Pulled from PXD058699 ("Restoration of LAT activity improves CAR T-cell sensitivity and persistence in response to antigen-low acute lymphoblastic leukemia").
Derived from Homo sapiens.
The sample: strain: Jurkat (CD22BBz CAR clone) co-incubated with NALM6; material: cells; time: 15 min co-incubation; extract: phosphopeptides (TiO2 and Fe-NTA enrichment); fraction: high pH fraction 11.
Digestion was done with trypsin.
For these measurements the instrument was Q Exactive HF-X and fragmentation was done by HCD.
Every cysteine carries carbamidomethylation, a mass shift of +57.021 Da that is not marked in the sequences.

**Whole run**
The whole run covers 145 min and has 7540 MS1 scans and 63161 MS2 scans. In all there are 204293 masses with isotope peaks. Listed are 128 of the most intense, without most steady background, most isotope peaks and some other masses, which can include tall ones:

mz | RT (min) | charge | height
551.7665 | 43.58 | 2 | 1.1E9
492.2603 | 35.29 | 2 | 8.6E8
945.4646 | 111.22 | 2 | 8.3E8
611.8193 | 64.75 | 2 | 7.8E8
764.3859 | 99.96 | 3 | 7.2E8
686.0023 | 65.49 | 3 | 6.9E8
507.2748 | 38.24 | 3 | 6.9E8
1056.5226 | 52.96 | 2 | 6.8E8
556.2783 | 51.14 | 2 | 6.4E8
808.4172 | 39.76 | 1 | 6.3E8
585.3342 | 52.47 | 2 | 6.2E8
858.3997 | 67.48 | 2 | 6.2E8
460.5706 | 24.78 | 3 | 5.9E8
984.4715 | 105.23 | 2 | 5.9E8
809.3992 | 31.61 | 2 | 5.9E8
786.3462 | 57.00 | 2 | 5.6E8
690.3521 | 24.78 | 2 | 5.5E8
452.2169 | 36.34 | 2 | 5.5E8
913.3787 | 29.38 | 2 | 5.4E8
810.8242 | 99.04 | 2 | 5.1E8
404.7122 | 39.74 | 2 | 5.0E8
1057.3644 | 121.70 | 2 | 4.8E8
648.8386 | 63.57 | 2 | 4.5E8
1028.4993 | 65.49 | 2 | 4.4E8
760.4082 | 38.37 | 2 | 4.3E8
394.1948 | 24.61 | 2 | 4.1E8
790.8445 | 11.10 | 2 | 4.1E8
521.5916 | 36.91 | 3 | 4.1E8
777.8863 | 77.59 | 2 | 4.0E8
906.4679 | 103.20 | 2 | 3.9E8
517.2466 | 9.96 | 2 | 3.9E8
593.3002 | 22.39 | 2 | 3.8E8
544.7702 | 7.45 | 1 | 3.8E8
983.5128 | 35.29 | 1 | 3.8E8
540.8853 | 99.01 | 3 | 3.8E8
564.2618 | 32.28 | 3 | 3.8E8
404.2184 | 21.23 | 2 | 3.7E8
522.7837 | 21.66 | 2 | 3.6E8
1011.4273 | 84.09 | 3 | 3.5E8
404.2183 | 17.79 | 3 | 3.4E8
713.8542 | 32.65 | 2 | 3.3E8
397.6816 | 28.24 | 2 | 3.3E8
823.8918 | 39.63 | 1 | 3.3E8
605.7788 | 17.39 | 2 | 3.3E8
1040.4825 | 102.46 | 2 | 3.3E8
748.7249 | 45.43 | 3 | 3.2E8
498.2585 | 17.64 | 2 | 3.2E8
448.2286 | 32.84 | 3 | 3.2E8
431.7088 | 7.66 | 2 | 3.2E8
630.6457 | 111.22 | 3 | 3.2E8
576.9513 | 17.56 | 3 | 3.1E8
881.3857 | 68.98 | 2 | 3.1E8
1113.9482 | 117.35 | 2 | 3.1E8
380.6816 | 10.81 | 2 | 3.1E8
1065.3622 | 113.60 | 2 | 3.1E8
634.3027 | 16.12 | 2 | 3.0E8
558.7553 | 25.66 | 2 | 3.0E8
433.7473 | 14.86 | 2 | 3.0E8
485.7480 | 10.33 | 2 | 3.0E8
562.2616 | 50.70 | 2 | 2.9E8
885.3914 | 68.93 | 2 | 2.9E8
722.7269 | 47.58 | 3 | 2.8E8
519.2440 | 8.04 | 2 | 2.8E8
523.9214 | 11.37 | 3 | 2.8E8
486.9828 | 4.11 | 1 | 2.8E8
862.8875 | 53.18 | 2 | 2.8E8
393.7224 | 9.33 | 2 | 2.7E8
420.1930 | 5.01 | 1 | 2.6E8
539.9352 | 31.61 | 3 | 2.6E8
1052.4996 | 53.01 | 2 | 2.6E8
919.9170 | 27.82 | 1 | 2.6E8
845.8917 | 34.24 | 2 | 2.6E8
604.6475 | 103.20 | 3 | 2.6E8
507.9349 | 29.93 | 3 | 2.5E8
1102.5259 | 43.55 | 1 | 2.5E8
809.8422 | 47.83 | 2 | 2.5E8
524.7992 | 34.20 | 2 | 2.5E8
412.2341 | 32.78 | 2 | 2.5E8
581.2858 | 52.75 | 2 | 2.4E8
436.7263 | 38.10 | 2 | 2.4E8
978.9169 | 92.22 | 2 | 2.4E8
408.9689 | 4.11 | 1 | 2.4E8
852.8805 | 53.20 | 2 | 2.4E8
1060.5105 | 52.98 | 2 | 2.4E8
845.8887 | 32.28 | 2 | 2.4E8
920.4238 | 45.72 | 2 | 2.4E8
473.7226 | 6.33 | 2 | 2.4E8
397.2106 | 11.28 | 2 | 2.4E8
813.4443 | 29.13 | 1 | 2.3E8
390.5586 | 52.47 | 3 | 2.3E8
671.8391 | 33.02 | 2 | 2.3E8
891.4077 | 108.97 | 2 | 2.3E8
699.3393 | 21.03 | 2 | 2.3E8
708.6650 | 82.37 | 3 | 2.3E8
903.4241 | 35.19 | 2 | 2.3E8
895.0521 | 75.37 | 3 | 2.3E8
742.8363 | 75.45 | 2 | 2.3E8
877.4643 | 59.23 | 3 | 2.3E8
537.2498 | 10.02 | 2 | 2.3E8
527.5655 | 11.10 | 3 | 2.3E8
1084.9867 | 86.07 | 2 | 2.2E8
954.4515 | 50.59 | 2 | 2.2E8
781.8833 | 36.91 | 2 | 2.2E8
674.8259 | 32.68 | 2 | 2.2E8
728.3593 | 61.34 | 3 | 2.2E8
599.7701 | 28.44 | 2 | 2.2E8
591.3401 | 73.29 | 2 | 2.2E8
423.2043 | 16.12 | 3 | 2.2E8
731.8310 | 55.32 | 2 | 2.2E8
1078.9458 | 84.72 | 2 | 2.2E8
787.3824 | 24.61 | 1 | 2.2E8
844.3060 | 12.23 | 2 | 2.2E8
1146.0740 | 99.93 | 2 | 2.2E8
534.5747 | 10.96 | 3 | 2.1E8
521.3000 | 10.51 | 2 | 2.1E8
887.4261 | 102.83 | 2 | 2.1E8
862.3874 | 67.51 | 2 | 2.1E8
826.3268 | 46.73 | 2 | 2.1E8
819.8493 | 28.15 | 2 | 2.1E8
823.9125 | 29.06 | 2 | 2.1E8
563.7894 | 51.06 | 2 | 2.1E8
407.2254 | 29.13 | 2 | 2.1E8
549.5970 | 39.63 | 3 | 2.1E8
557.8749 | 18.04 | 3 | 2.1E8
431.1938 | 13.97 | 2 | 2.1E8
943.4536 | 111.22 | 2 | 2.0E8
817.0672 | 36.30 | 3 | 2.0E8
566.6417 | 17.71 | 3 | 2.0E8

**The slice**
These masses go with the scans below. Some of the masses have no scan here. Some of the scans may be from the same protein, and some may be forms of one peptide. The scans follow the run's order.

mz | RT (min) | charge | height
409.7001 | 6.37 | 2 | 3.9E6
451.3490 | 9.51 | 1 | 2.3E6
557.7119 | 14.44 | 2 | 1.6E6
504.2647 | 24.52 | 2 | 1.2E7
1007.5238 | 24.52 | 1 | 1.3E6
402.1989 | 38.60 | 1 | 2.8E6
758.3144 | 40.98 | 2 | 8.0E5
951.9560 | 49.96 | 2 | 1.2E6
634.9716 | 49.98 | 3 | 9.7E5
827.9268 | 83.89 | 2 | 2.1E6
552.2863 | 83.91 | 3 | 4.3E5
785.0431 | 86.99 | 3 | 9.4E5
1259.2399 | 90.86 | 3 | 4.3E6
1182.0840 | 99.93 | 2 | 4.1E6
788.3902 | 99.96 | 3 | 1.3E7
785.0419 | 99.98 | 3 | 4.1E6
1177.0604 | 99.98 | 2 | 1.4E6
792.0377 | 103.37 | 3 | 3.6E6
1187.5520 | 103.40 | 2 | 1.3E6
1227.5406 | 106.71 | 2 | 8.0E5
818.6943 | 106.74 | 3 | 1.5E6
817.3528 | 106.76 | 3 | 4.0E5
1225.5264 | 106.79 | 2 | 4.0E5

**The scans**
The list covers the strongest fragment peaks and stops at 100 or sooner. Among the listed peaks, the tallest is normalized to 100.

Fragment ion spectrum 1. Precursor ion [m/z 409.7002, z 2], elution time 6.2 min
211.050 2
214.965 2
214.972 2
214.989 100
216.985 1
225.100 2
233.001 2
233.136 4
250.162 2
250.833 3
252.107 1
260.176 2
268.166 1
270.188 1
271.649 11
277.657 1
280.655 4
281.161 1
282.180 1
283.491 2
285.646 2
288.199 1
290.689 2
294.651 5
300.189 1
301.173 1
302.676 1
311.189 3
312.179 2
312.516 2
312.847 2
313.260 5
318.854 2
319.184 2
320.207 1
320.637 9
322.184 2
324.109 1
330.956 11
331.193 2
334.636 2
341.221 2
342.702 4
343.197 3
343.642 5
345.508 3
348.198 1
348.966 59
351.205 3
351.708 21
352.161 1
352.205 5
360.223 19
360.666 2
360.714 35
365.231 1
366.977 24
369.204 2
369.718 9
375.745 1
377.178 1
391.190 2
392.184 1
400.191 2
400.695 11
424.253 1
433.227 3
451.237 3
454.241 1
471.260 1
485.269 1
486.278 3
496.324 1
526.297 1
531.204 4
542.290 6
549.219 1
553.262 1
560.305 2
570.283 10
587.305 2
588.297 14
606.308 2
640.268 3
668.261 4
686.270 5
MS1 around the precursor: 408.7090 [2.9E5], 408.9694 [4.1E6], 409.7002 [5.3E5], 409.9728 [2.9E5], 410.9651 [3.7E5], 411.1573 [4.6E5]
Sequences that fit:
- SR[Label:13C(6)]S[Phospho]GGHK[Label:2H(4)] 0.50
From: ATP-dependent RNA helicase DDX50 (DDX50, Q9BQ39), if the peptide is right
What each peak is: 360.714: parent-H3PO4++ | 400.695: parent-H2O++ | 570.283: b6-H3PO4 | 668.261: b6 | 233.136: b2-NH3 | 531.204: b5 | 433.227: b5-H3PO4 | 640.268: a6 | 250.162: b2 | 334.636: b6++ | 285.646: b6-H3PO4++ | 319.184: b3-H3PO4 | 270.188: y2-H2O | 471.260: y5-H3PO4 | 288.199: y2

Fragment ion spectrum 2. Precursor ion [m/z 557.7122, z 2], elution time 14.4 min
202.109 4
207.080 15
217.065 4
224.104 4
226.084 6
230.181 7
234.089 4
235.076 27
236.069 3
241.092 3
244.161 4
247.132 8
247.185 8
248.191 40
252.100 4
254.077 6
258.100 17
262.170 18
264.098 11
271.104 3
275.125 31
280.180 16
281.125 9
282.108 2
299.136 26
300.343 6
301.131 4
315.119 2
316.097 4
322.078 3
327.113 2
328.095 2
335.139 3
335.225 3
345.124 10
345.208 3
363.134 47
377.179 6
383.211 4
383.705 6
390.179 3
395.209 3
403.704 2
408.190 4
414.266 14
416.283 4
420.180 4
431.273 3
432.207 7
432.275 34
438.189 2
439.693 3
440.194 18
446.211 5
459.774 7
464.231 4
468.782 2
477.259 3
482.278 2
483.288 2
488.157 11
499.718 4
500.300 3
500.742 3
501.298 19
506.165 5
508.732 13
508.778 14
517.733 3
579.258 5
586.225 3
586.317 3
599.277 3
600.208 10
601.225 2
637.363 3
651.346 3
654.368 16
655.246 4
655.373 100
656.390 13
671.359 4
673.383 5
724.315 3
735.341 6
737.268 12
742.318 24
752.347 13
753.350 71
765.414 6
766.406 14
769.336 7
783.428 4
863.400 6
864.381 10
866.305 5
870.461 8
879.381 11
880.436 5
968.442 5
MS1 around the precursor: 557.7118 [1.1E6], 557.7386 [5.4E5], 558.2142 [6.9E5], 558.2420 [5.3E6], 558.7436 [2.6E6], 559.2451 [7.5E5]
Sequences that fit:
- HHYDS[Phospho]DEK[Label:2H(4)] 0.99
From: ATP-dependent RNA helicase DDX50 (DDX50, Q9BQ39)
What each peak is: 275.125: b2 | 742.318: y6-H3PO4 | 262.170: y2-H2O | 440.194: y7-H3PO4++ | 280.180: y2 | 737.268: b6-H3PO4 | 879.381: y7-H3PO4 | 247.132: a2 | 579.258: y5-H3PO4 | 866.305: b7-H3PO4 | 464.231: y4-H3PO4 | 420.180: b3-H2O | 395.209: y3 | 438.189: b3

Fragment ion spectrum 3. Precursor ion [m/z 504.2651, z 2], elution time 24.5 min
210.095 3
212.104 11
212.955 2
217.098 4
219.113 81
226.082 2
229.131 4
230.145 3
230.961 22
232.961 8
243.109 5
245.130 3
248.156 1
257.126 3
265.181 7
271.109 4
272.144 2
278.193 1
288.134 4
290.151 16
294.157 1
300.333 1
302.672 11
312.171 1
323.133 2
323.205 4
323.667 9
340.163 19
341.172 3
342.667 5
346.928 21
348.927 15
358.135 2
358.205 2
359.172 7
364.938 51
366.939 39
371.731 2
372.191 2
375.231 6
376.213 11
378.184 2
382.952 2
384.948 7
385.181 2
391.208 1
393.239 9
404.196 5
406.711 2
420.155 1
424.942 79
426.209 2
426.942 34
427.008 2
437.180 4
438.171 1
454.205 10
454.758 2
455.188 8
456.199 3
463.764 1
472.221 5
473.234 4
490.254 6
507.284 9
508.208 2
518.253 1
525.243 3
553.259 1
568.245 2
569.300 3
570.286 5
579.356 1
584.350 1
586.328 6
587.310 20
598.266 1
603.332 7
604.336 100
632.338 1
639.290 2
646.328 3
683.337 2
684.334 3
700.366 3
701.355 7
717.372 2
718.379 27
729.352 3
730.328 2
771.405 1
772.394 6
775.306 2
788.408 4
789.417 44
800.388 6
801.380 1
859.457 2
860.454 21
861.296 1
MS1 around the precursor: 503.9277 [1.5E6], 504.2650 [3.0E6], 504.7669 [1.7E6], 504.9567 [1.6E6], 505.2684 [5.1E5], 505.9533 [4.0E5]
Sequences that fit:
- FAANPNQNK[Label:2H(4)] 0.99
From: ELAV-like protein 1 (ELAVL1, Q15717)
What each peak is: 604.336: y5 | 219.113: b2 | 789.417: y7 | 718.379: y6 | 860.454: y8 | 587.310: y5-NH3 | 340.163: PNQ internal | 290.151: b3 | 212.104: NP internal | 302.672: y5++ | 376.213: y3-NH3 | 454.205: NPNQ internal | 507.284: y4 | 393.239: y3 | 265.181: y2 | 701.355: y6-NH3 | 772.394: y7-NH3 | 490.254: y4-NH3 | 375.231: y3-H2O | 404.196: b4 | 243.109: NQ internal | 257.126: AAN internal | 598.266: b6-NH3 | 248.156: y2-NH3 | 294.157: y5-NH3++

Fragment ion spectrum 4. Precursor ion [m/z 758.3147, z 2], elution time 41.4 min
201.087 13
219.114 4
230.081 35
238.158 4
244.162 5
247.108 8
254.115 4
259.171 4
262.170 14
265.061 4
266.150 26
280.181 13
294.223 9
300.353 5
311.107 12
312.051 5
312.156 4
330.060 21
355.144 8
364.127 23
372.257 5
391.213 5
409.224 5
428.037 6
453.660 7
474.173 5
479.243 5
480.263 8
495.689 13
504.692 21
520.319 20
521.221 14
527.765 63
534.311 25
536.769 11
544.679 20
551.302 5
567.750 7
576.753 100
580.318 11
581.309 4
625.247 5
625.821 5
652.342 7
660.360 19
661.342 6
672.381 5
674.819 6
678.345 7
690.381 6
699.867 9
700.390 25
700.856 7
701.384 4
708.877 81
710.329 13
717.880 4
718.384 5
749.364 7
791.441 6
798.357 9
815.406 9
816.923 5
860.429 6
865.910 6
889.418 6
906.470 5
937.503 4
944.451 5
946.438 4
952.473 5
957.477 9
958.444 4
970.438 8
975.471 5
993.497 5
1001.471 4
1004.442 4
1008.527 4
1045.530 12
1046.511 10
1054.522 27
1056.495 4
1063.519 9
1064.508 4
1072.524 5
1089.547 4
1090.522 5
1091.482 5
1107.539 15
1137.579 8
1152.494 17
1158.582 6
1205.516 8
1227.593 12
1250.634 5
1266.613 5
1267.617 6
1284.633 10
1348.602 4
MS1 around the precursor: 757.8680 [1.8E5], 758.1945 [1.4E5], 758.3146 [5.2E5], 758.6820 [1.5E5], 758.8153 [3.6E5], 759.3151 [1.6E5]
Sequences that fit:
- S[Phospho]PVPPCPS[Phospho]PQQR[Label:13C(6)] 0.99
From: TANK-binding kinase 1-binding protein 1 (TBKBP1, A7MCY6)
What each peak is: 576.753: y9++ | 527.765: y9-H3PO4++ | 1054.522: y9-H3PO4 | 266.150: b3-H3PO4 | 700.390: y6-H3PO4 | 534.311: y4 | 364.127: b3 | 1152.494: y9 | 798.357: y6 | 957.477: y8-H3PO4 | 355.144: PPC internal | 567.750: y9-H2O++ | 674.819: y11++ | 860.429: y7-H3PO4 | 1250.634: y11-H3PO4 | 479.243: y8-H3PO4++ | 625.821: y11-H3PO4++ | 1348.602: y11 | 265.061: b2

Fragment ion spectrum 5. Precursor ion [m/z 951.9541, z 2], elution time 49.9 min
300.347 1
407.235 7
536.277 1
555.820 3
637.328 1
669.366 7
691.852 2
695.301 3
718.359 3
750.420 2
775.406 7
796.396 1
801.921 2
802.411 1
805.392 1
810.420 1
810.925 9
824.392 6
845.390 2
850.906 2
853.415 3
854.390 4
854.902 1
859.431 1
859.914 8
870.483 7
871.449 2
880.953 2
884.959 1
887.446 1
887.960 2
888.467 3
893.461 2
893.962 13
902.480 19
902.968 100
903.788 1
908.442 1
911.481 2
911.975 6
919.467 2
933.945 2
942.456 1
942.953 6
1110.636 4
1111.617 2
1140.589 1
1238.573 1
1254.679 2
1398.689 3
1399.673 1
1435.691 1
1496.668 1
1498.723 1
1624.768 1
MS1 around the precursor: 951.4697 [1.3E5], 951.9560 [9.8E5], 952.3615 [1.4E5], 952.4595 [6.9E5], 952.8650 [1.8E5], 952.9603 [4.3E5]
Sequences that fit:
- SPAPDSAS[Phospho]PTR[Label:13C(6)]LTEPER[Label:13C(6)] 0.80
- SPAPDS[Phospho]ASPTR[Label:13C(6)]LTEPER[Label:13C(6)] 0.15
Positional isomers that this scan does not fully resolve.
From: T-box transcription factor TBX2 (TBX2, Q13207)
What each peak is for the leading candidate: 902.968: parent-H3PO4++ | 810.925: y15-H3PO4++ | 859.914: y15++ | 407.235: y3 | 669.366: y12-H3PO4++ | 775.406: y14-H3PO4++ | 824.392: y14++ | 942.953: parent-H2O++ | 1110.636: y9 | 718.359: y12++ | 1398.689: b14-H3PO4 | 555.820: y9++ | 695.301: b8-H3PO4 | 750.420: y6 | 850.906: y15-H2O++ | 637.328: y5 | 1496.668: b14 | 1435.691: y12 | 908.442: y16++ | 536.277: y4

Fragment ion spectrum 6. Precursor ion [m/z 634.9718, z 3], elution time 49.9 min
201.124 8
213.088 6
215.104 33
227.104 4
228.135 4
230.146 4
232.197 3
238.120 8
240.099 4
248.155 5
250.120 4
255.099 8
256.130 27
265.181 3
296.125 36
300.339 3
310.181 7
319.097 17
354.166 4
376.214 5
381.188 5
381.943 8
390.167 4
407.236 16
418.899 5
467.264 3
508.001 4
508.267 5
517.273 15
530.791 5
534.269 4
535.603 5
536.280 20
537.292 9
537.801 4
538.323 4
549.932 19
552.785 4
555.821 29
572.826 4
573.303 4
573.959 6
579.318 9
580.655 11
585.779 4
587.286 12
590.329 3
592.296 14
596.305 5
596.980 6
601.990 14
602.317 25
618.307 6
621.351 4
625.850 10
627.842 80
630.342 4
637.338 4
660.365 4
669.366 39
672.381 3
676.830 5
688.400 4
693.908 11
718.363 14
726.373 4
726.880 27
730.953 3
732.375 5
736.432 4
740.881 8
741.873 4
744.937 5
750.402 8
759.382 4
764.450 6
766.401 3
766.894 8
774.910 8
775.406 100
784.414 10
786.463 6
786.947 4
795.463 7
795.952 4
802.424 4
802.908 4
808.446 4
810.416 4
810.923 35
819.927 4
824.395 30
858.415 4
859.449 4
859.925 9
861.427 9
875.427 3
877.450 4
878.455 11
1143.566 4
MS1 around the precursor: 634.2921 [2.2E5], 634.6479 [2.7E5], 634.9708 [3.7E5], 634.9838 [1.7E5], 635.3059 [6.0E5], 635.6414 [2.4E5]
Sequences that fit:
- SPAPDSAS[Phospho]PTR[Label:13C(6)]LTEPER[Label:13C(6)] 0.99
From: T-box transcription factor TBX2 (TBX2, Q13207)
What each peak is: 775.406: y14-H3PO4++ | 669.366: y12-H3PO4++ | 810.923: y15-H3PO4++ | 824.395: y14++ | 555.821: y9++ | 726.880: y13-H3PO4++ | 256.130: b3 | 602.317: parent-H3PO4+++ | 536.280: y4 | 549.932: y14+++ | 407.236: y3 | 718.363: y12++ | 625.850: y11-H3PO4++ | 859.925: y15++ | 238.120: b3-H2O | 750.402: y6 | 310.181: y2 | 213.088: PD internal | 859.449: y16-H3PO4++ | 227.104: EP internal | 228.135: a3 | 590.329: y10-H3PO4++

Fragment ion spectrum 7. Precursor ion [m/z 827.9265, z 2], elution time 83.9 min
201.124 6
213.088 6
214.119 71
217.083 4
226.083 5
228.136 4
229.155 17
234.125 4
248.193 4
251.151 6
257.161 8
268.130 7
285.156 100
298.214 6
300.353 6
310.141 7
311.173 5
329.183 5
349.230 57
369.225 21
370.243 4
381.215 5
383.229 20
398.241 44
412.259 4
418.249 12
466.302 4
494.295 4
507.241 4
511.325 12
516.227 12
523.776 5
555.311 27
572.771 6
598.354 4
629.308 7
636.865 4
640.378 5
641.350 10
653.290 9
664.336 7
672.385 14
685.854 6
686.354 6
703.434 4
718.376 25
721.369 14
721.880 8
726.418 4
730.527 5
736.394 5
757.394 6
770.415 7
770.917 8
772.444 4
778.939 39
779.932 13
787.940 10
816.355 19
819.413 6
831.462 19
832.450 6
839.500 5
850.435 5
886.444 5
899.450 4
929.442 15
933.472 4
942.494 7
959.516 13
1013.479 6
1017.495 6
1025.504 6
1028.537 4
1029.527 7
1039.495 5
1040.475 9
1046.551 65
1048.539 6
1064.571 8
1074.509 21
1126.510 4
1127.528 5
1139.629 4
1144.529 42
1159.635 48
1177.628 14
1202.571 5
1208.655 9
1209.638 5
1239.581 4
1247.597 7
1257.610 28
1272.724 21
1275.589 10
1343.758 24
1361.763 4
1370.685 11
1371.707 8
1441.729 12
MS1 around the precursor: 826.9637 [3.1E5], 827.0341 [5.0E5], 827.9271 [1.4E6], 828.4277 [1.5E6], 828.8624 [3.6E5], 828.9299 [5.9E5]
Sequences that fit:
- NVALLSQLYHS[Phospho]PAR[Label:13C(6)] 0.99
From: ELAV-like protein 1 (ELAVL1, Q15717)
What each peak is: 285.156: b3 | 214.119: b2 | 1046.551: y9-H3PO4 | 349.230: y3 | 1159.635: y10-H3PO4 | 398.241: b4 | 1144.529: y9 | 778.939: parent-H3PO4++ | 1257.610: y10 | 555.311: y5-H3PO4 | 718.376: y6-H3PO4 | 1343.758: y12-H3PO4 | 1272.724: y11-H3PO4 | 816.355: y6 | 831.462: y7-H3PO4 | 929.442: y7 | 672.385: y12-H3PO4++ | 721.369: y12++ | 959.516: y8-H3PO4 | 511.325: b5 | 1441.729: y12 | 418.249: y4-H3PO4 | 516.227: y4 | 1370.685: y11 | 1040.475: y8-NH3 | 653.290: y5 | 1208.655: b11-H3PO4 | 257.161: a3 | 770.917: y13++ | 629.308: y10++ | 268.130: b3-NH3 | 819.413: parent-NH3++ | 686.354: y11++ isotope | 572.771: y9++ | 685.854: y11++ | 201.124: LS internal | 298.214: ALL internal | 381.215: b4-NH3 | 311.173: LSQ-H2O internal | 839.500: b8 | 523.776: y9-H3PO4++ | 1039.495: y8-H2O | 329.183: LSQ internal | 494.295: b5-NH3 | 636.865: y11-H3PO4++ | 1239.581: y10-H2O | 598.354: b6 | 726.418: b7 | 1126.510: y9-H2O | 1139.629: b10

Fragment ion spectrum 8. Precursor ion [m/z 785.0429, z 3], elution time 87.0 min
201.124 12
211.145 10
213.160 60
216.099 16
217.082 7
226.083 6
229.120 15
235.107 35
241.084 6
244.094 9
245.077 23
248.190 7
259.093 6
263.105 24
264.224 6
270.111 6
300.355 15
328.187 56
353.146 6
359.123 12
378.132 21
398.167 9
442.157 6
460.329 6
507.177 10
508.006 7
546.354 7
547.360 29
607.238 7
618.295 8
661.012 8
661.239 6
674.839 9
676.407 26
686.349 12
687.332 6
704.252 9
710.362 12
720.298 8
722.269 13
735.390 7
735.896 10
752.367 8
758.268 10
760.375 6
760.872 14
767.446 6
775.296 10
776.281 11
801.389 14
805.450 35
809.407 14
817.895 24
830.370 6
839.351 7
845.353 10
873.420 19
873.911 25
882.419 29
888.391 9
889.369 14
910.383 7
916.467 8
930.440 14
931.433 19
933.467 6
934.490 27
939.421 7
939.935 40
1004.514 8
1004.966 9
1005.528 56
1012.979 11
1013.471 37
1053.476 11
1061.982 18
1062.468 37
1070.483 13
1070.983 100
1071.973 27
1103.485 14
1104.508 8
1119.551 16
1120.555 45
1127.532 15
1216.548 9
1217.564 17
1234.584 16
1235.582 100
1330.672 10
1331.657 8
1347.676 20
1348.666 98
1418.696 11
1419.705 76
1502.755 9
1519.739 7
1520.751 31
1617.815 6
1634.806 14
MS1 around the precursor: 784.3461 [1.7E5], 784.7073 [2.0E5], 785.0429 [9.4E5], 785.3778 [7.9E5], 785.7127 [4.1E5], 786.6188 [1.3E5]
Sequences that fit:
- VIDFDENTALDDAEEESFR[Label:13C(6)]K[Label:2H(4)] 0.99
From: Reticulocalbin-2 (RCN2, Q14257)
What each peak is: 1070.983: y18++ | 1235.582: y10 | 1348.666: y11 | 1419.705: y12 | 213.160: b2 | 1005.528: y8 | 328.187: b3 | 1120.555: y9 | 939.935: y16++ | 1013.471: y17++ | 1062.468: y18-NH3++ | 805.450: y6 | 235.107: SF internal | 1520.751: y13 | 882.419: y15++ | 547.360: y4 | 934.490: y7 | 676.407: y5 | 873.911: y15-NH3++ | 263.105: DF internal | 817.895: y14++ | 245.077: DE internal | 378.132: DFD internal | 931.433: y16-NH3++ | 873.420: y15-H2O++ | 1061.982: y18-H2O++ | 1217.564: y10-H2O | 216.099: NT internal | 1127.532: y19++ | 229.120: ID internal | 760.872: y13++ | 1634.806: y14 | 359.123: DEN internal | 710.362: y12++ | 201.124: ID-CO internal | 507.177: DFDE internal | 1216.548: b11-NH3 | 244.094: EN internal | 674.839: y11++ | 1004.966: y17-NH3++ | 1502.755: y13-H2O | 752.367: y13-NH3++ | 618.295: y10++ | 217.082: ES internal | 259.093: EE internal | 226.083: EN-H2O internal | 241.084: EE-H2O internal | 460.329: y3

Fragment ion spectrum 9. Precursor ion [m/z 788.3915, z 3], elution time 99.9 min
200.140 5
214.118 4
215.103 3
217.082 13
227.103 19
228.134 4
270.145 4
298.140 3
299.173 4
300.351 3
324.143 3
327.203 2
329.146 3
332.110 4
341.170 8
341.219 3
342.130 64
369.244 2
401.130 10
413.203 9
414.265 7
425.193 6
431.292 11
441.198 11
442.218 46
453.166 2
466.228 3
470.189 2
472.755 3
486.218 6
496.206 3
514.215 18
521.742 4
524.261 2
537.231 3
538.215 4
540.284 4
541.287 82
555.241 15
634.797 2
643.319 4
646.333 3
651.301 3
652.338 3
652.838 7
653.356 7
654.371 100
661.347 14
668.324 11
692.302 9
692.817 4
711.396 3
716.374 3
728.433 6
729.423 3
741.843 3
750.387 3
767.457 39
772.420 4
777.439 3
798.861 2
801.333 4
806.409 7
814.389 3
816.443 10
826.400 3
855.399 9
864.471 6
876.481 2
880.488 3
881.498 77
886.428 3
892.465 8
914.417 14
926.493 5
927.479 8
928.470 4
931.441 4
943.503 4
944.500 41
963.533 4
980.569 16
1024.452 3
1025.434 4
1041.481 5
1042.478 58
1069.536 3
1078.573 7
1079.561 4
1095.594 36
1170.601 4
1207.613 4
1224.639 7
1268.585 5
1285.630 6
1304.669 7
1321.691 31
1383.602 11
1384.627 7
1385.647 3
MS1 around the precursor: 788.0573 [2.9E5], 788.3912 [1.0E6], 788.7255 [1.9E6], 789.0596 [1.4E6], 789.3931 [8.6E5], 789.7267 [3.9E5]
Sequences that fit:
- SEDS[Phospho]IK[Label:2H(4)]GLQPEDVNLLVTCR[Label:13C(6)] 0.99
From: Sodium/myo-inositol cotransporter (SLC5A3, P53794)
What each peak is: 654.371: y5 | 541.287: y4 | 881.498: y7 | 342.130: PED internal | 1042.478: b9 | 442.218: y3 | 944.500: b9-H3PO4 | 767.457: y6 | 1095.594: y9 | 1321.691: y11 | 227.103: PE internal | 514.215: b5-H3PO4 | 980.569: y8 | 555.241: PEDVN internal | 914.417: b8 | 661.347: y11++ | 217.082: b2 | 441.198: PEDV internal | 431.292: K[Label:2H(4)]GLQ internal | 668.324: PEDVNL internal | 1383.602: b12 | 816.443: b8-H3PO4 | 401.130: b4-H3PO4 | 855.399: b15++ | 692.302: b12++ | 341.170: y2 | 652.838: y11-NH3++ | 806.409: b15-H3PO4++ | 1224.639: y10 | 1078.573: y9-NH3 | 1304.669: y11-NH3 | 1285.630: b12-H3PO4 | 864.471: y7-NH3 | 425.193: y3-NH3 | 200.140: NL-CO internal | 1268.585: b11 | 299.173: GLQ internal | 332.110: b3 | 643.319: b12-H3PO4++ | 1207.613: y10-NH3 | 801.333: b7 | 1170.601: b11-H3PO4 | 228.134: NL internal | 521.742: b9++ | 963.533: y8-NH3 | 214.118: VN internal | 652.338: y11-H2O++ | 341.219: NLL internal | 741.843: b13++ | 716.374: y12-H2O++ | 329.146: DVN internal | 215.103: DV internal | 324.143: y2-NH3 | 646.333: b6-H3PO4 | 886.428: a8 | 472.755: b9-H3PO4++ | 634.797: b11++ | 524.261: y4-NH3 | 470.189: QPED internal | 798.861: b14++ | 327.203: VNL internal | 876.481: y15++

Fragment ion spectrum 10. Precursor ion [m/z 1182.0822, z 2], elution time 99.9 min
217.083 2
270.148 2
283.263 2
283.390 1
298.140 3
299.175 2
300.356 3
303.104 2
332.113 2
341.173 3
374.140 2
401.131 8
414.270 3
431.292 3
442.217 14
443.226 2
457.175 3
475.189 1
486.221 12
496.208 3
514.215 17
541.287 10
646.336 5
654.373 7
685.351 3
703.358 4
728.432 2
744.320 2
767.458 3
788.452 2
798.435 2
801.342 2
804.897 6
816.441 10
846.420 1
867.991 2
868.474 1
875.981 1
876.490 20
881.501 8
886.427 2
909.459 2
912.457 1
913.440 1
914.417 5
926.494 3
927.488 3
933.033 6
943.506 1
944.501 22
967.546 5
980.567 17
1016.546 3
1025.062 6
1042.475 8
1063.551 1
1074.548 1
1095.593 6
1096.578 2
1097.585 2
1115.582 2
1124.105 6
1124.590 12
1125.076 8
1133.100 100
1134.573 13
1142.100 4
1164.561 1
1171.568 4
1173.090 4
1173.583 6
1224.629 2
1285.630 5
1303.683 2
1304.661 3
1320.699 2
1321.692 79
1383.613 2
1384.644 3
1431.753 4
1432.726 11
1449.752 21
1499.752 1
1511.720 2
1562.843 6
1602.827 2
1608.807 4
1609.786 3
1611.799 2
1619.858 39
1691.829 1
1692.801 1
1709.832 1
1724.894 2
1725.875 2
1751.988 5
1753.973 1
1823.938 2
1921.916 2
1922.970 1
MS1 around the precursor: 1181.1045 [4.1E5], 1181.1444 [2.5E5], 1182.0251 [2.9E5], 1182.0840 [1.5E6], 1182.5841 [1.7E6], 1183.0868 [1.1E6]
The same neutral mass as scan 9, in a different charge state and at about the same time. Recurring here: that scan's y5, y6, y7, y8, y9, y10, y11 and y15++.
Sequences that fit:
- SEDS[Phospho]IK[Label:2H(4)]GLQPEDVNLLVTCR[Label:13C(6)] 0.99
From: Sodium/myo-inositol cotransporter (SLC5A3, P53794)
What each peak is: 1133.100: parent-H3PO4++ | 1321.692: y11 | 1619.858: y14 | 944.501: b9-H3PO4 | 1449.752: y12 | 876.490: y15++ | 980.567: y8 | 514.215: b5-H3PO4 | 442.217: y3 | 1432.726: y12-NH3 | 816.441: b8-H3PO4 | 541.287: y4 | 1042.475: b9 | 881.501: y7 | 401.131: b4-H3PO4 | 654.373: y5 | 1562.843: y13 | 933.033: y16++ | 1173.583: parent-NH3++ | 1095.593: y9 | 1025.062: y18-H3PO4++ | 646.336: b6-H3PO4 | 1285.630: b12-H3PO4 | 914.417: b8 | 1751.988: y15 | 967.546: y17-H3PO4++ | 703.358: b7-H3PO4 | 1431.753: y12-H2O | 1173.090: parent-H2O++ | 341.173: y2 | 431.292: K[Label:2H(4)]GLQ internal | 1016.546: y17++ | 1304.661: y11-NH3 | 767.458: y6 | 1383.613: b12 | 744.320: b6 | 1823.938: b17-H3PO4 | 801.342: b7 | 886.427: a8 | 332.113: b3 | 1611.799: b15-H3PO4 | 1602.827: y14-NH3 | 1303.683: y11-H2O | 867.991: y15-NH3++ | 299.175: GLQ internal | 1224.629: y10 | 1921.916: b17 | 217.083: b2 | 1724.894: b16-H3PO4

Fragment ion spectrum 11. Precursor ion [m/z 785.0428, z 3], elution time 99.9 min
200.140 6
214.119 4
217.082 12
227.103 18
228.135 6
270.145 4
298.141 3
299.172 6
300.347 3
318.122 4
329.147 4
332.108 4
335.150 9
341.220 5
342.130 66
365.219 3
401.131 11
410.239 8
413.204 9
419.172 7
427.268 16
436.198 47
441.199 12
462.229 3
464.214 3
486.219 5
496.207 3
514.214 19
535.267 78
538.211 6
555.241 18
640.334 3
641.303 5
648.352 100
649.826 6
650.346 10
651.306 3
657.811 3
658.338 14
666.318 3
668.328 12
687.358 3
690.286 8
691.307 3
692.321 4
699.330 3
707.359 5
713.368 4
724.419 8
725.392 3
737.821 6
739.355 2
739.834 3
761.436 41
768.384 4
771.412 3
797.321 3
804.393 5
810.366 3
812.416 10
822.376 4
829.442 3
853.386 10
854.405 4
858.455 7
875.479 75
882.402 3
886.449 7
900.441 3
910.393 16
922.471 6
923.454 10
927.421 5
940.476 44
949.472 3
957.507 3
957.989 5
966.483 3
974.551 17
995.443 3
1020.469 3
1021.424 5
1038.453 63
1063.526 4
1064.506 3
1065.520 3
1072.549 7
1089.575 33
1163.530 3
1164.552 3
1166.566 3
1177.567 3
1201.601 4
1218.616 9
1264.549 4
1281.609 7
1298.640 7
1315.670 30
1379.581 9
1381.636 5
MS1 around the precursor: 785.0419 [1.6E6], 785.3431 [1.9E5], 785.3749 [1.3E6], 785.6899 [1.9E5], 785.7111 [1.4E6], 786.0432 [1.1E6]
Sequences that fit:
- SEDS[Phospho]IKGLQPEDVNLLVTCR 0.98
From: Sodium/myo-inositol cotransporter (SLC5A3, P53794)
What each peak is: 648.352: y5 | 535.267: y4 | 875.479: y7 | 342.130: PED internal | 1038.453: b9 | 436.198: y3 | 940.476: b9-H3PO4 | 761.436: y6 | 1089.575: y9 | 1315.670: y11 | 514.214: b5-H3PO4 | 555.241: PEDVN internal | 227.103: PE internal | 974.551: y8 | 427.268: KGLQ internal | 910.393: b8 | 658.338: y11++ | 441.199: PEDV internal | 668.328: PEDVNL internal | 217.082: b2 | 401.131: b4-H3PO4 | 812.416: b8-H3PO4 | 853.386: b15++ | 1379.581: b12 | 1218.616: y10 | 335.150: y2 | 690.286: b12++ | 1072.549: y9-NH3 | 858.455: y7-NH3 | 1281.609: b12-H3PO4 | 1298.640: y11-NH3 | 419.172: y3-NH3 | 200.140: NL-CO internal | 649.826: y11-NH3++ | 299.172: GLQ internal | 228.135: NL internal | 1021.424: b9-NH3 | 341.220: NLL internal | 804.393: b15-H3PO4++ | 641.303: b12-H3PO4++ | 1201.601: y10-NH3 | 713.368: y12-H2O++ | 318.122: y2-NH3 | 332.108: b3 | 329.147: DVN internal | 214.119: VN internal | 1264.549: b11 | 1166.566: b11-H3PO4 | 882.402: a8 | 699.330: b7-H3PO4

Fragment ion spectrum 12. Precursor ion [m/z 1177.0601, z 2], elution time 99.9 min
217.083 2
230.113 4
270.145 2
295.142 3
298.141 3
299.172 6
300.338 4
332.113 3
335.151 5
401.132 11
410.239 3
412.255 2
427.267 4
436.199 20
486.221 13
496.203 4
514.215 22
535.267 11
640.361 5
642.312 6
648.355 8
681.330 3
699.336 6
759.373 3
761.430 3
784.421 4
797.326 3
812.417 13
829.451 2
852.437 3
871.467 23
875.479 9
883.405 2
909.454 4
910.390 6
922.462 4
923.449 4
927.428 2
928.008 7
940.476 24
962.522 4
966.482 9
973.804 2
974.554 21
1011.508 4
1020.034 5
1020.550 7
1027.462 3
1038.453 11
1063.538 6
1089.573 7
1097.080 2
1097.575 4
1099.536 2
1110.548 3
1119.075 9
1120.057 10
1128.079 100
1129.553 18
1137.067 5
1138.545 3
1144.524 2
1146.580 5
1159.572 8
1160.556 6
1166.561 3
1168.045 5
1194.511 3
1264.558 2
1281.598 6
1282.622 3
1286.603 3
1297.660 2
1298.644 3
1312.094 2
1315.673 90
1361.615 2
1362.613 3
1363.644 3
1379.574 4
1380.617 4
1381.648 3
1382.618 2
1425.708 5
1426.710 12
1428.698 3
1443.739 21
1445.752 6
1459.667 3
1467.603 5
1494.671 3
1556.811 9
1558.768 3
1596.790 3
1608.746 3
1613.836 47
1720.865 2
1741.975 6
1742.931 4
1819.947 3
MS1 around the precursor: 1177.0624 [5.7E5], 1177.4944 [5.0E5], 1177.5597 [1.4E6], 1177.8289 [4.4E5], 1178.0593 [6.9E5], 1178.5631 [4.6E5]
The same neutral mass as scan 11, in a different charge state and at about the same time. Shared peaks include that scan's y3, y4, y5, y6, y7, y8, y9 and y11.
Sequences that fit:
- SEDS[Phospho]IKGLQPEDVNLLVTCR 0.99
From: Sodium/myo-inositol cotransporter (SLC5A3, P53794)
What each peak is: 1128.079: parent-H3PO4++ | 1315.673: y11 | 1613.836: y14 | 940.476: b9-H3PO4 | 871.467: y15++ | 514.215: b5-H3PO4 | 1443.739: y12 | 974.554: y8 | 436.199: y3 | 812.417: b8-H3PO4 | 1426.710: y12-NH3 | 401.132: b4-H3PO4 | 1038.453: b9 | 535.267: y4 | 875.479: y7 | 1556.811: y13 | 648.355: y5 | 928.008: y16++ | 1089.573: y9 | 910.390: b8 | 642.312: b6-H3PO4 | 1281.598: b12-H3PO4 | 699.336: b7-H3PO4 | 299.172: GLQ internal | 335.151: y2 | 1020.034: y18-H3PO4++ | 1168.045: parent-H2O++ | 1425.708: y12-H2O | 427.267: KGLQ internal | 1011.508: y17++ | 962.522: y17-H3PO4++ | 1379.574: b12 | 1298.644: y11-NH3 | 1819.947: b17-H3PO4 | 1596.790: y14-NH3 | 332.113: b3 | 761.430: y6 | 1166.561: b11-H3PO4 | 1264.558: b11 | 1297.660: y11-H2O | 1720.865: b16-H3PO4 | 217.083: b2

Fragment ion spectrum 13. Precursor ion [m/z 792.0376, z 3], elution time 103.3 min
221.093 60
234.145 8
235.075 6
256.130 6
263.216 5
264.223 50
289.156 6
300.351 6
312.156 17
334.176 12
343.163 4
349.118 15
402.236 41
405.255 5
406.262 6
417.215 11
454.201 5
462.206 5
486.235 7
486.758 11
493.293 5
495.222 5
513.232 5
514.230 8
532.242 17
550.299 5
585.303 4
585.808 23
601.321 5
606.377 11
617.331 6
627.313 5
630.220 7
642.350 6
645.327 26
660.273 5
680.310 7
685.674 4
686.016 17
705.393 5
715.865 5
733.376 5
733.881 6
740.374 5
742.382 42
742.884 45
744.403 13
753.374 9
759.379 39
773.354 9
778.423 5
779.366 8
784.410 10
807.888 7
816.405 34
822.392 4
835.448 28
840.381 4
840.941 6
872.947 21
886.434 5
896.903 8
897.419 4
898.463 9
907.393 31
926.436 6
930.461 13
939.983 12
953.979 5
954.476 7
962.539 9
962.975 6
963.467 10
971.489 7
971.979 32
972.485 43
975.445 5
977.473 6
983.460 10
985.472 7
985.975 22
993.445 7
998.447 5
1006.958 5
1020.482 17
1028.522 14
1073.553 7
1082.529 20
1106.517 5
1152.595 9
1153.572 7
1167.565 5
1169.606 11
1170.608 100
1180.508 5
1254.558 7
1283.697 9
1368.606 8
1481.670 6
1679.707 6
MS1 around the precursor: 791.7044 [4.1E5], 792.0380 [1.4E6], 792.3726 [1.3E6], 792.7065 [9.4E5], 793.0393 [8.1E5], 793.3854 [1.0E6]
Sequences that fit:
- GYLT[Phospho]DLNSM[Oxidation]IPTHGGDINDIK[Label:2H(4)] 0.99
From: Pre-mRNA-processing factor 6 (PRPF6, O94906)
What each peak is: 1170.608: y11 | 221.093: b2 | 264.223: y2 | 972.485: y18-H3PO4++ isotope | 759.379: y14++ | 816.405: y15++ | 971.979: y18-H3PO4++ | 835.448: y8 | 645.327: b6-H3PO4 | 585.808: y11++ | 872.947: y16++ | 532.242: b5-H3PO4 | 349.118: NSM[Oxidation] internal | 1028.522: y19-H3PO4++ | 930.461: y17++ | 334.176: b3 | 606.377: y5 | 417.215: b4-H3PO4 | 486.758: y9++ | 784.410: y15-CH4SO++ | 1152.595: y11-H2O | 1283.697: y12 | 898.463: y17-CH4SO++ | 1073.553: y10 | 630.220: b5 | 993.445: b9-H3PO4 | 807.888: y15-NH3++ | 1153.572: y11-NH3 | 642.350: y12++ | 235.075: SM[Oxidation] internal | 1106.517: b10-H3PO4 | 462.206: LNSM[Oxidation] internal | 493.293: y4 | 778.423: y7 | 715.865: y13++ | 1006.958: b19-H3PO4++ | 343.163: DLN internal

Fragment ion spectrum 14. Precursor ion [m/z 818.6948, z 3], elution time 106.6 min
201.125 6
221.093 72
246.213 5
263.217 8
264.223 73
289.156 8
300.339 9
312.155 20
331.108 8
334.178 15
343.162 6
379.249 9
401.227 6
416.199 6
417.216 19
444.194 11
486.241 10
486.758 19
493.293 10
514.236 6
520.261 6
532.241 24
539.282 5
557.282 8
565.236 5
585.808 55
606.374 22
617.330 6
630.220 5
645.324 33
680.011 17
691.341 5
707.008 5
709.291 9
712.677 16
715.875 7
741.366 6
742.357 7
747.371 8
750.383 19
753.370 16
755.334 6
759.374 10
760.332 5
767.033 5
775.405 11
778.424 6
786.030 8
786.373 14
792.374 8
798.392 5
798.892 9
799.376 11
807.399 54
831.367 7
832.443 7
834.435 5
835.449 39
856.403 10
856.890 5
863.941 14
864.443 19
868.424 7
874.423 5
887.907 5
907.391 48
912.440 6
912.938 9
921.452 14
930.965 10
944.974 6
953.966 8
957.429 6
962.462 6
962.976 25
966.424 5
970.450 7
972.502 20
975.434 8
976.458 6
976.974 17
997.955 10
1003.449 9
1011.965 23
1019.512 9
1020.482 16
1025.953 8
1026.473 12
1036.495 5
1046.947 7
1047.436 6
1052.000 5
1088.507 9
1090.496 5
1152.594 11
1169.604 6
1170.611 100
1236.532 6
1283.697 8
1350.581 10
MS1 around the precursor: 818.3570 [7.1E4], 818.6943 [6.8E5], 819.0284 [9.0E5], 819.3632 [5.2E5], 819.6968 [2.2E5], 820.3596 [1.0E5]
Compared with scan 13, the neutral mass is about 79.97 Da heavier. Recurring here: scan 13's y5, y7, y8, y9++, y11, y11++, y12 and y13++. Shifted by that mass, divided by the ion's charge: scan 13's y14++ to 799.376, y15++ to 856.403, y16++ to 912.938, y17++ to 970.450.
Sequences that fit:
- GYLT[Phospho]DLNS[Phospho]M[Oxidation]IPTHGGDINDIK[Label:2H(4)] 0.99
From: Pre-mRNA-processing factor 6 (PRPF6, O94906)
What each peak is: 1170.611: y11 | 264.223: y2 | 221.093: b2 | 585.808: y11++ | 807.399: y15-H3PO4++ | 835.449: y8 | 645.324: b6-H3PO4 | 532.241: b5-H3PO4 | 1011.965: y18-H3PO4++ | 606.374: y5 | 972.502: y9 | 486.758: y9++ | 864.443: y16-H3PO4++ isotope | 417.216: b4-H3PO4 | 750.383: y14-H3PO4++ | 334.178: b3 | 921.452: y17-H3PO4++ | 863.941: y16-H3PO4++ | 799.376: y14++ | 1152.594: y11-H2O | 759.374: b7-H3PO4 | 493.293: y4 | 856.403: y15++ | 379.249: y3 | 912.938: y16++ | 1283.697: y12 | 786.030: parent-H3PO4+++ | 715.875: y13++ | 1046.947: b19-H3PO4++ | 970.450: y17++ | 778.424: y7 | 343.162: DLN internal | 565.236: PTHGGD internal | 630.220: b5 | 246.213: y2-H2O

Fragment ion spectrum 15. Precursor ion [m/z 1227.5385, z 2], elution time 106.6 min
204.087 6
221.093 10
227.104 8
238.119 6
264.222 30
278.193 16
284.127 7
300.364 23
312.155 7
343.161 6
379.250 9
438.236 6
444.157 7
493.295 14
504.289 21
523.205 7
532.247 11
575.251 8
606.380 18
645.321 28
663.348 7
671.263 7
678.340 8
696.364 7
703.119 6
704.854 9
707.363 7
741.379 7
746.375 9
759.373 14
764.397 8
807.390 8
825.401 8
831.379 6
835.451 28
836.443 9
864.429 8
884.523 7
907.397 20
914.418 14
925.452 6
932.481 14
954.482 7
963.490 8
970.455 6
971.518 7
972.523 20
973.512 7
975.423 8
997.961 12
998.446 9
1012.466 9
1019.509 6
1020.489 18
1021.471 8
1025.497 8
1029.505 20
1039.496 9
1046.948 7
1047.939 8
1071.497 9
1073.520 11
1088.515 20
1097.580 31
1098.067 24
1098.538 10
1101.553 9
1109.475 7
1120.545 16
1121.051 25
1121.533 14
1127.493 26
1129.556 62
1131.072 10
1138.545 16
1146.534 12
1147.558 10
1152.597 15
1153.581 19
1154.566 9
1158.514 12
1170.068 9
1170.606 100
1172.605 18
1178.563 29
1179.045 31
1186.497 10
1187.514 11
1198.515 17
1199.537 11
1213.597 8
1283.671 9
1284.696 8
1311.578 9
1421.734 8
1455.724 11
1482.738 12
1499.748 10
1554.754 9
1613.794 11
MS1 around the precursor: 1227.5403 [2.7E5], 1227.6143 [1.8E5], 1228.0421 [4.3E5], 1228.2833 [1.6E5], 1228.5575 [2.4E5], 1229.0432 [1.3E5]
Same neutral mass as scan 14, at another charge and at about the same time. The peaks in common include that scan's y2, y3, y4, y5, y8, y9, y11 and y17++.
Sequences that fit:
- GYLT[Phospho]DLNS[Phospho]M[Oxidation]IPTHGGDINDIK[Label:2H(4)] 0.99
From: Pre-mRNA-processing factor 6 (PRPF6, O94906)
What each peak is: 1170.606: y11 | 264.222: y2 | 1178.563: parent-H3PO4++ | 645.321: b6-H3PO4 | 835.451: y8 | 972.523: y9 | 1153.581: y11-NH3 | 606.380: y5 | 1152.597: y11-H2O | 759.373: b7-H3PO4 | 493.295: y4 | 532.247: b5-H3PO4 | 1613.794: y15-H3PO4 | 1186.497: b10-H3PO4 | 1499.748: y14-H3PO4 | 221.093: b2 | 379.250: y3 | 807.390: y15-H3PO4++ | 1046.948: b19-H3PO4++ | 954.482: y9-H2O | 707.363: y13-NH3++ | 970.455: y17++ | 343.161: DLN internal

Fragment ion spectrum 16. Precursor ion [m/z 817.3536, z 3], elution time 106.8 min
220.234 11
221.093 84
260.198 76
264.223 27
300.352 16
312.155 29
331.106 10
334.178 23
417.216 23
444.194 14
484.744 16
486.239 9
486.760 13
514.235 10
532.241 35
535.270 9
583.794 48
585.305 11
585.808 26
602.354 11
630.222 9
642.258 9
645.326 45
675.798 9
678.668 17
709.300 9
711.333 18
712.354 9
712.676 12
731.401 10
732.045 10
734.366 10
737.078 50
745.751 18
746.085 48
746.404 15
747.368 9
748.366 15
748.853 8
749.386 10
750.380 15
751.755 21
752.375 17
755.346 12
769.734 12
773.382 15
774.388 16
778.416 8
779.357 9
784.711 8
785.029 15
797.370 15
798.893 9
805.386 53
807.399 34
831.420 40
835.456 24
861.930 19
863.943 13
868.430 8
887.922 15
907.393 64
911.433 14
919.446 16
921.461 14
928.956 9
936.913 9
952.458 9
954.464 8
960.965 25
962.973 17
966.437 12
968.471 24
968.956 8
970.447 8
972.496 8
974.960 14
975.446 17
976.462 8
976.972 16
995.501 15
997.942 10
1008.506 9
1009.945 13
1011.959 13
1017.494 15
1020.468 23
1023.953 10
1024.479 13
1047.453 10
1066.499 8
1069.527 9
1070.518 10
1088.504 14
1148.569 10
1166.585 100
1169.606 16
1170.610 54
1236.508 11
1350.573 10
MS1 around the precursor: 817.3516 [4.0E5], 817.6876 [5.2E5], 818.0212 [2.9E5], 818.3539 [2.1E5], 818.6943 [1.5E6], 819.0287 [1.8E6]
Relative to scan 15, the neutral mass is about 4.02 Da lighter. Recurring here: scan 15's b2. Moved by the same mass: scan 15's y2 to 260.198, y5 to 602.354, y8 to 831.420, y11 to 1166.585.
Sequences that fit:
- GYLT[Phospho]DLNS[Phospho]M[Oxidation]IPTHGGDINDIK 0.99
From: Pre-mRNA-processing factor 6 (PRPF6, O94906)
What each peak is: 1166.585: y11 | 221.093: b2 | 260.198: y2 | 805.386: y15-H3PO4++ | 583.794: y11++ | 645.326: b6-H3PO4 | 831.420: y8 | 532.241: b5-H3PO4 | 968.471: y9 | 334.178: b3 | 417.216: b4-H3PO4 | 861.930: y16-H3PO4++ | 484.744: y9++ | 919.446: y17-H3PO4++ | 774.388: y7 | 748.366: y14-H3PO4++ | 1009.945: y18-H3PO4++ | 602.354: y5 | 1148.569: y11-H2O | 535.270: y10++ | 1069.527: y10 | 630.222: b5 | 1066.499: y19-H3PO4++

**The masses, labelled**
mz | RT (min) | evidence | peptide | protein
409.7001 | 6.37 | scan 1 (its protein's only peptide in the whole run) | SR[Label:13C(6)]S[Phospho]GGHK[Label:2H(4)] (uncertain) | DDX50, if the peptide is right (rests on one peptide)
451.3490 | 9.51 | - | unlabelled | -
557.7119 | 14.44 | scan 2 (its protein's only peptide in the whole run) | HHYDS[Phospho]DEK[Label:2H(4)] | DDX50 (rests on one peptide)
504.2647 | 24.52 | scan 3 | FAANPNQNK[Label:2H(4)] | ELAVL1
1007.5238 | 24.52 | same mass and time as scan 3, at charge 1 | FAANPNQNK[Label:2H(4)] | ELAVL1
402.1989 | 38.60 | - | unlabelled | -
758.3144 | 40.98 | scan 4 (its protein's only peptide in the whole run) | S[Phospho]PVPPCPS[Phospho]PQQR[Label:13C(6)] | TBKBP1 (rests on one peptide)
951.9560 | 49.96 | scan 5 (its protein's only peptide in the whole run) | SPAPDSAS[Phospho]PTR[Label:13C(6)]LTEPER[Label:13C(6)] (site uncertain) | TBX2 (rests on one peptide)
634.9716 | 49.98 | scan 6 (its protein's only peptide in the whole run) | SPAPDSAS[Phospho]PTR[Label:13C(6)]LTEPER[Label:13C(6)] | TBX2 (rests on one peptide)
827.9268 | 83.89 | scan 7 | NVALLSQLYHS[Phospho]PAR[Label:13C(6)] | ELAVL1
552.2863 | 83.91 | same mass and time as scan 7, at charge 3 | NVALLSQLYHS[Phospho]PAR[Label:13C(6)] | ELAVL1
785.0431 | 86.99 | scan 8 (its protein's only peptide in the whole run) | VIDFDENTALDDAEEESFR[Label:13C(6)]K[Label:2H(4)] | RCN2 (rests on one peptide)
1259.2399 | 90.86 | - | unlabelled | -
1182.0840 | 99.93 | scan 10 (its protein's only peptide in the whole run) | SEDS[Phospho]IK[Label:2H(4)]GLQPEDVNLLVTCR[Label:13C(6)] | SLC5A3 (rests on one peptide)
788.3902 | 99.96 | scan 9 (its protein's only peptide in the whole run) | SEDS[Phospho]IK[Label:2H(4)]GLQPEDVNLLVTCR[Label:13C(6)] | SLC5A3 (rests on one peptide)
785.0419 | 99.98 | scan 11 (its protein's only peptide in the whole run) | SEDS[Phospho]IKGLQPEDVNLLVTCR | SLC5A3 (rests on one peptide)
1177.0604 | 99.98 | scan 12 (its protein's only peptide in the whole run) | SEDS[Phospho]IKGLQPEDVNLLVTCR | SLC5A3 (rests on one peptide)
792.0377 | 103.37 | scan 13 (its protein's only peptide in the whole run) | GYLT[Phospho]DLNSM[Oxidation]IPTHGGDINDIK[Label:2H(4)] | PRPF6 (rests on one peptide)
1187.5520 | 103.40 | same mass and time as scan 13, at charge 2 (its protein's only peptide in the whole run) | GYLT[Phospho]DLNSM[Oxidation]IPTHGGDINDIK[Label:2H(4)] | PRPF6 (rests on one peptide)
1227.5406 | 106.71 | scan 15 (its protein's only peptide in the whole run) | GYLT[Phospho]DLNS[Phospho]M[Oxidation]IPTHGGDINDIK[Label:2H(4)] | PRPF6 (rests on one peptide)
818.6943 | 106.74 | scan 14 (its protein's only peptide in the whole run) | GYLT[Phospho]DLNS[Phospho]M[Oxidation]IPTHGGDINDIK[Label:2H(4)] | PRPF6 (rests on one peptide)
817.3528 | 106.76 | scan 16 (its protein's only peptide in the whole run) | GYLT[Phospho]DLNS[Phospho]M[Oxidation]IPTHGGDINDIK | PRPF6 (rests on one peptide)
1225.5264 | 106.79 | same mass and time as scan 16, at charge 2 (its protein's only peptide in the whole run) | GYLT[Phospho]DLNS[Phospho]M[Oxidation]IPTHGGDINDIK | PRPF6 (rests on one peptide)

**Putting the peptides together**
- Scans 3 and 7: 2 peptides of ELAV-like protein 1 (ELAVL1, Q15717). These scans cover residues 183-205 of its 326 residues.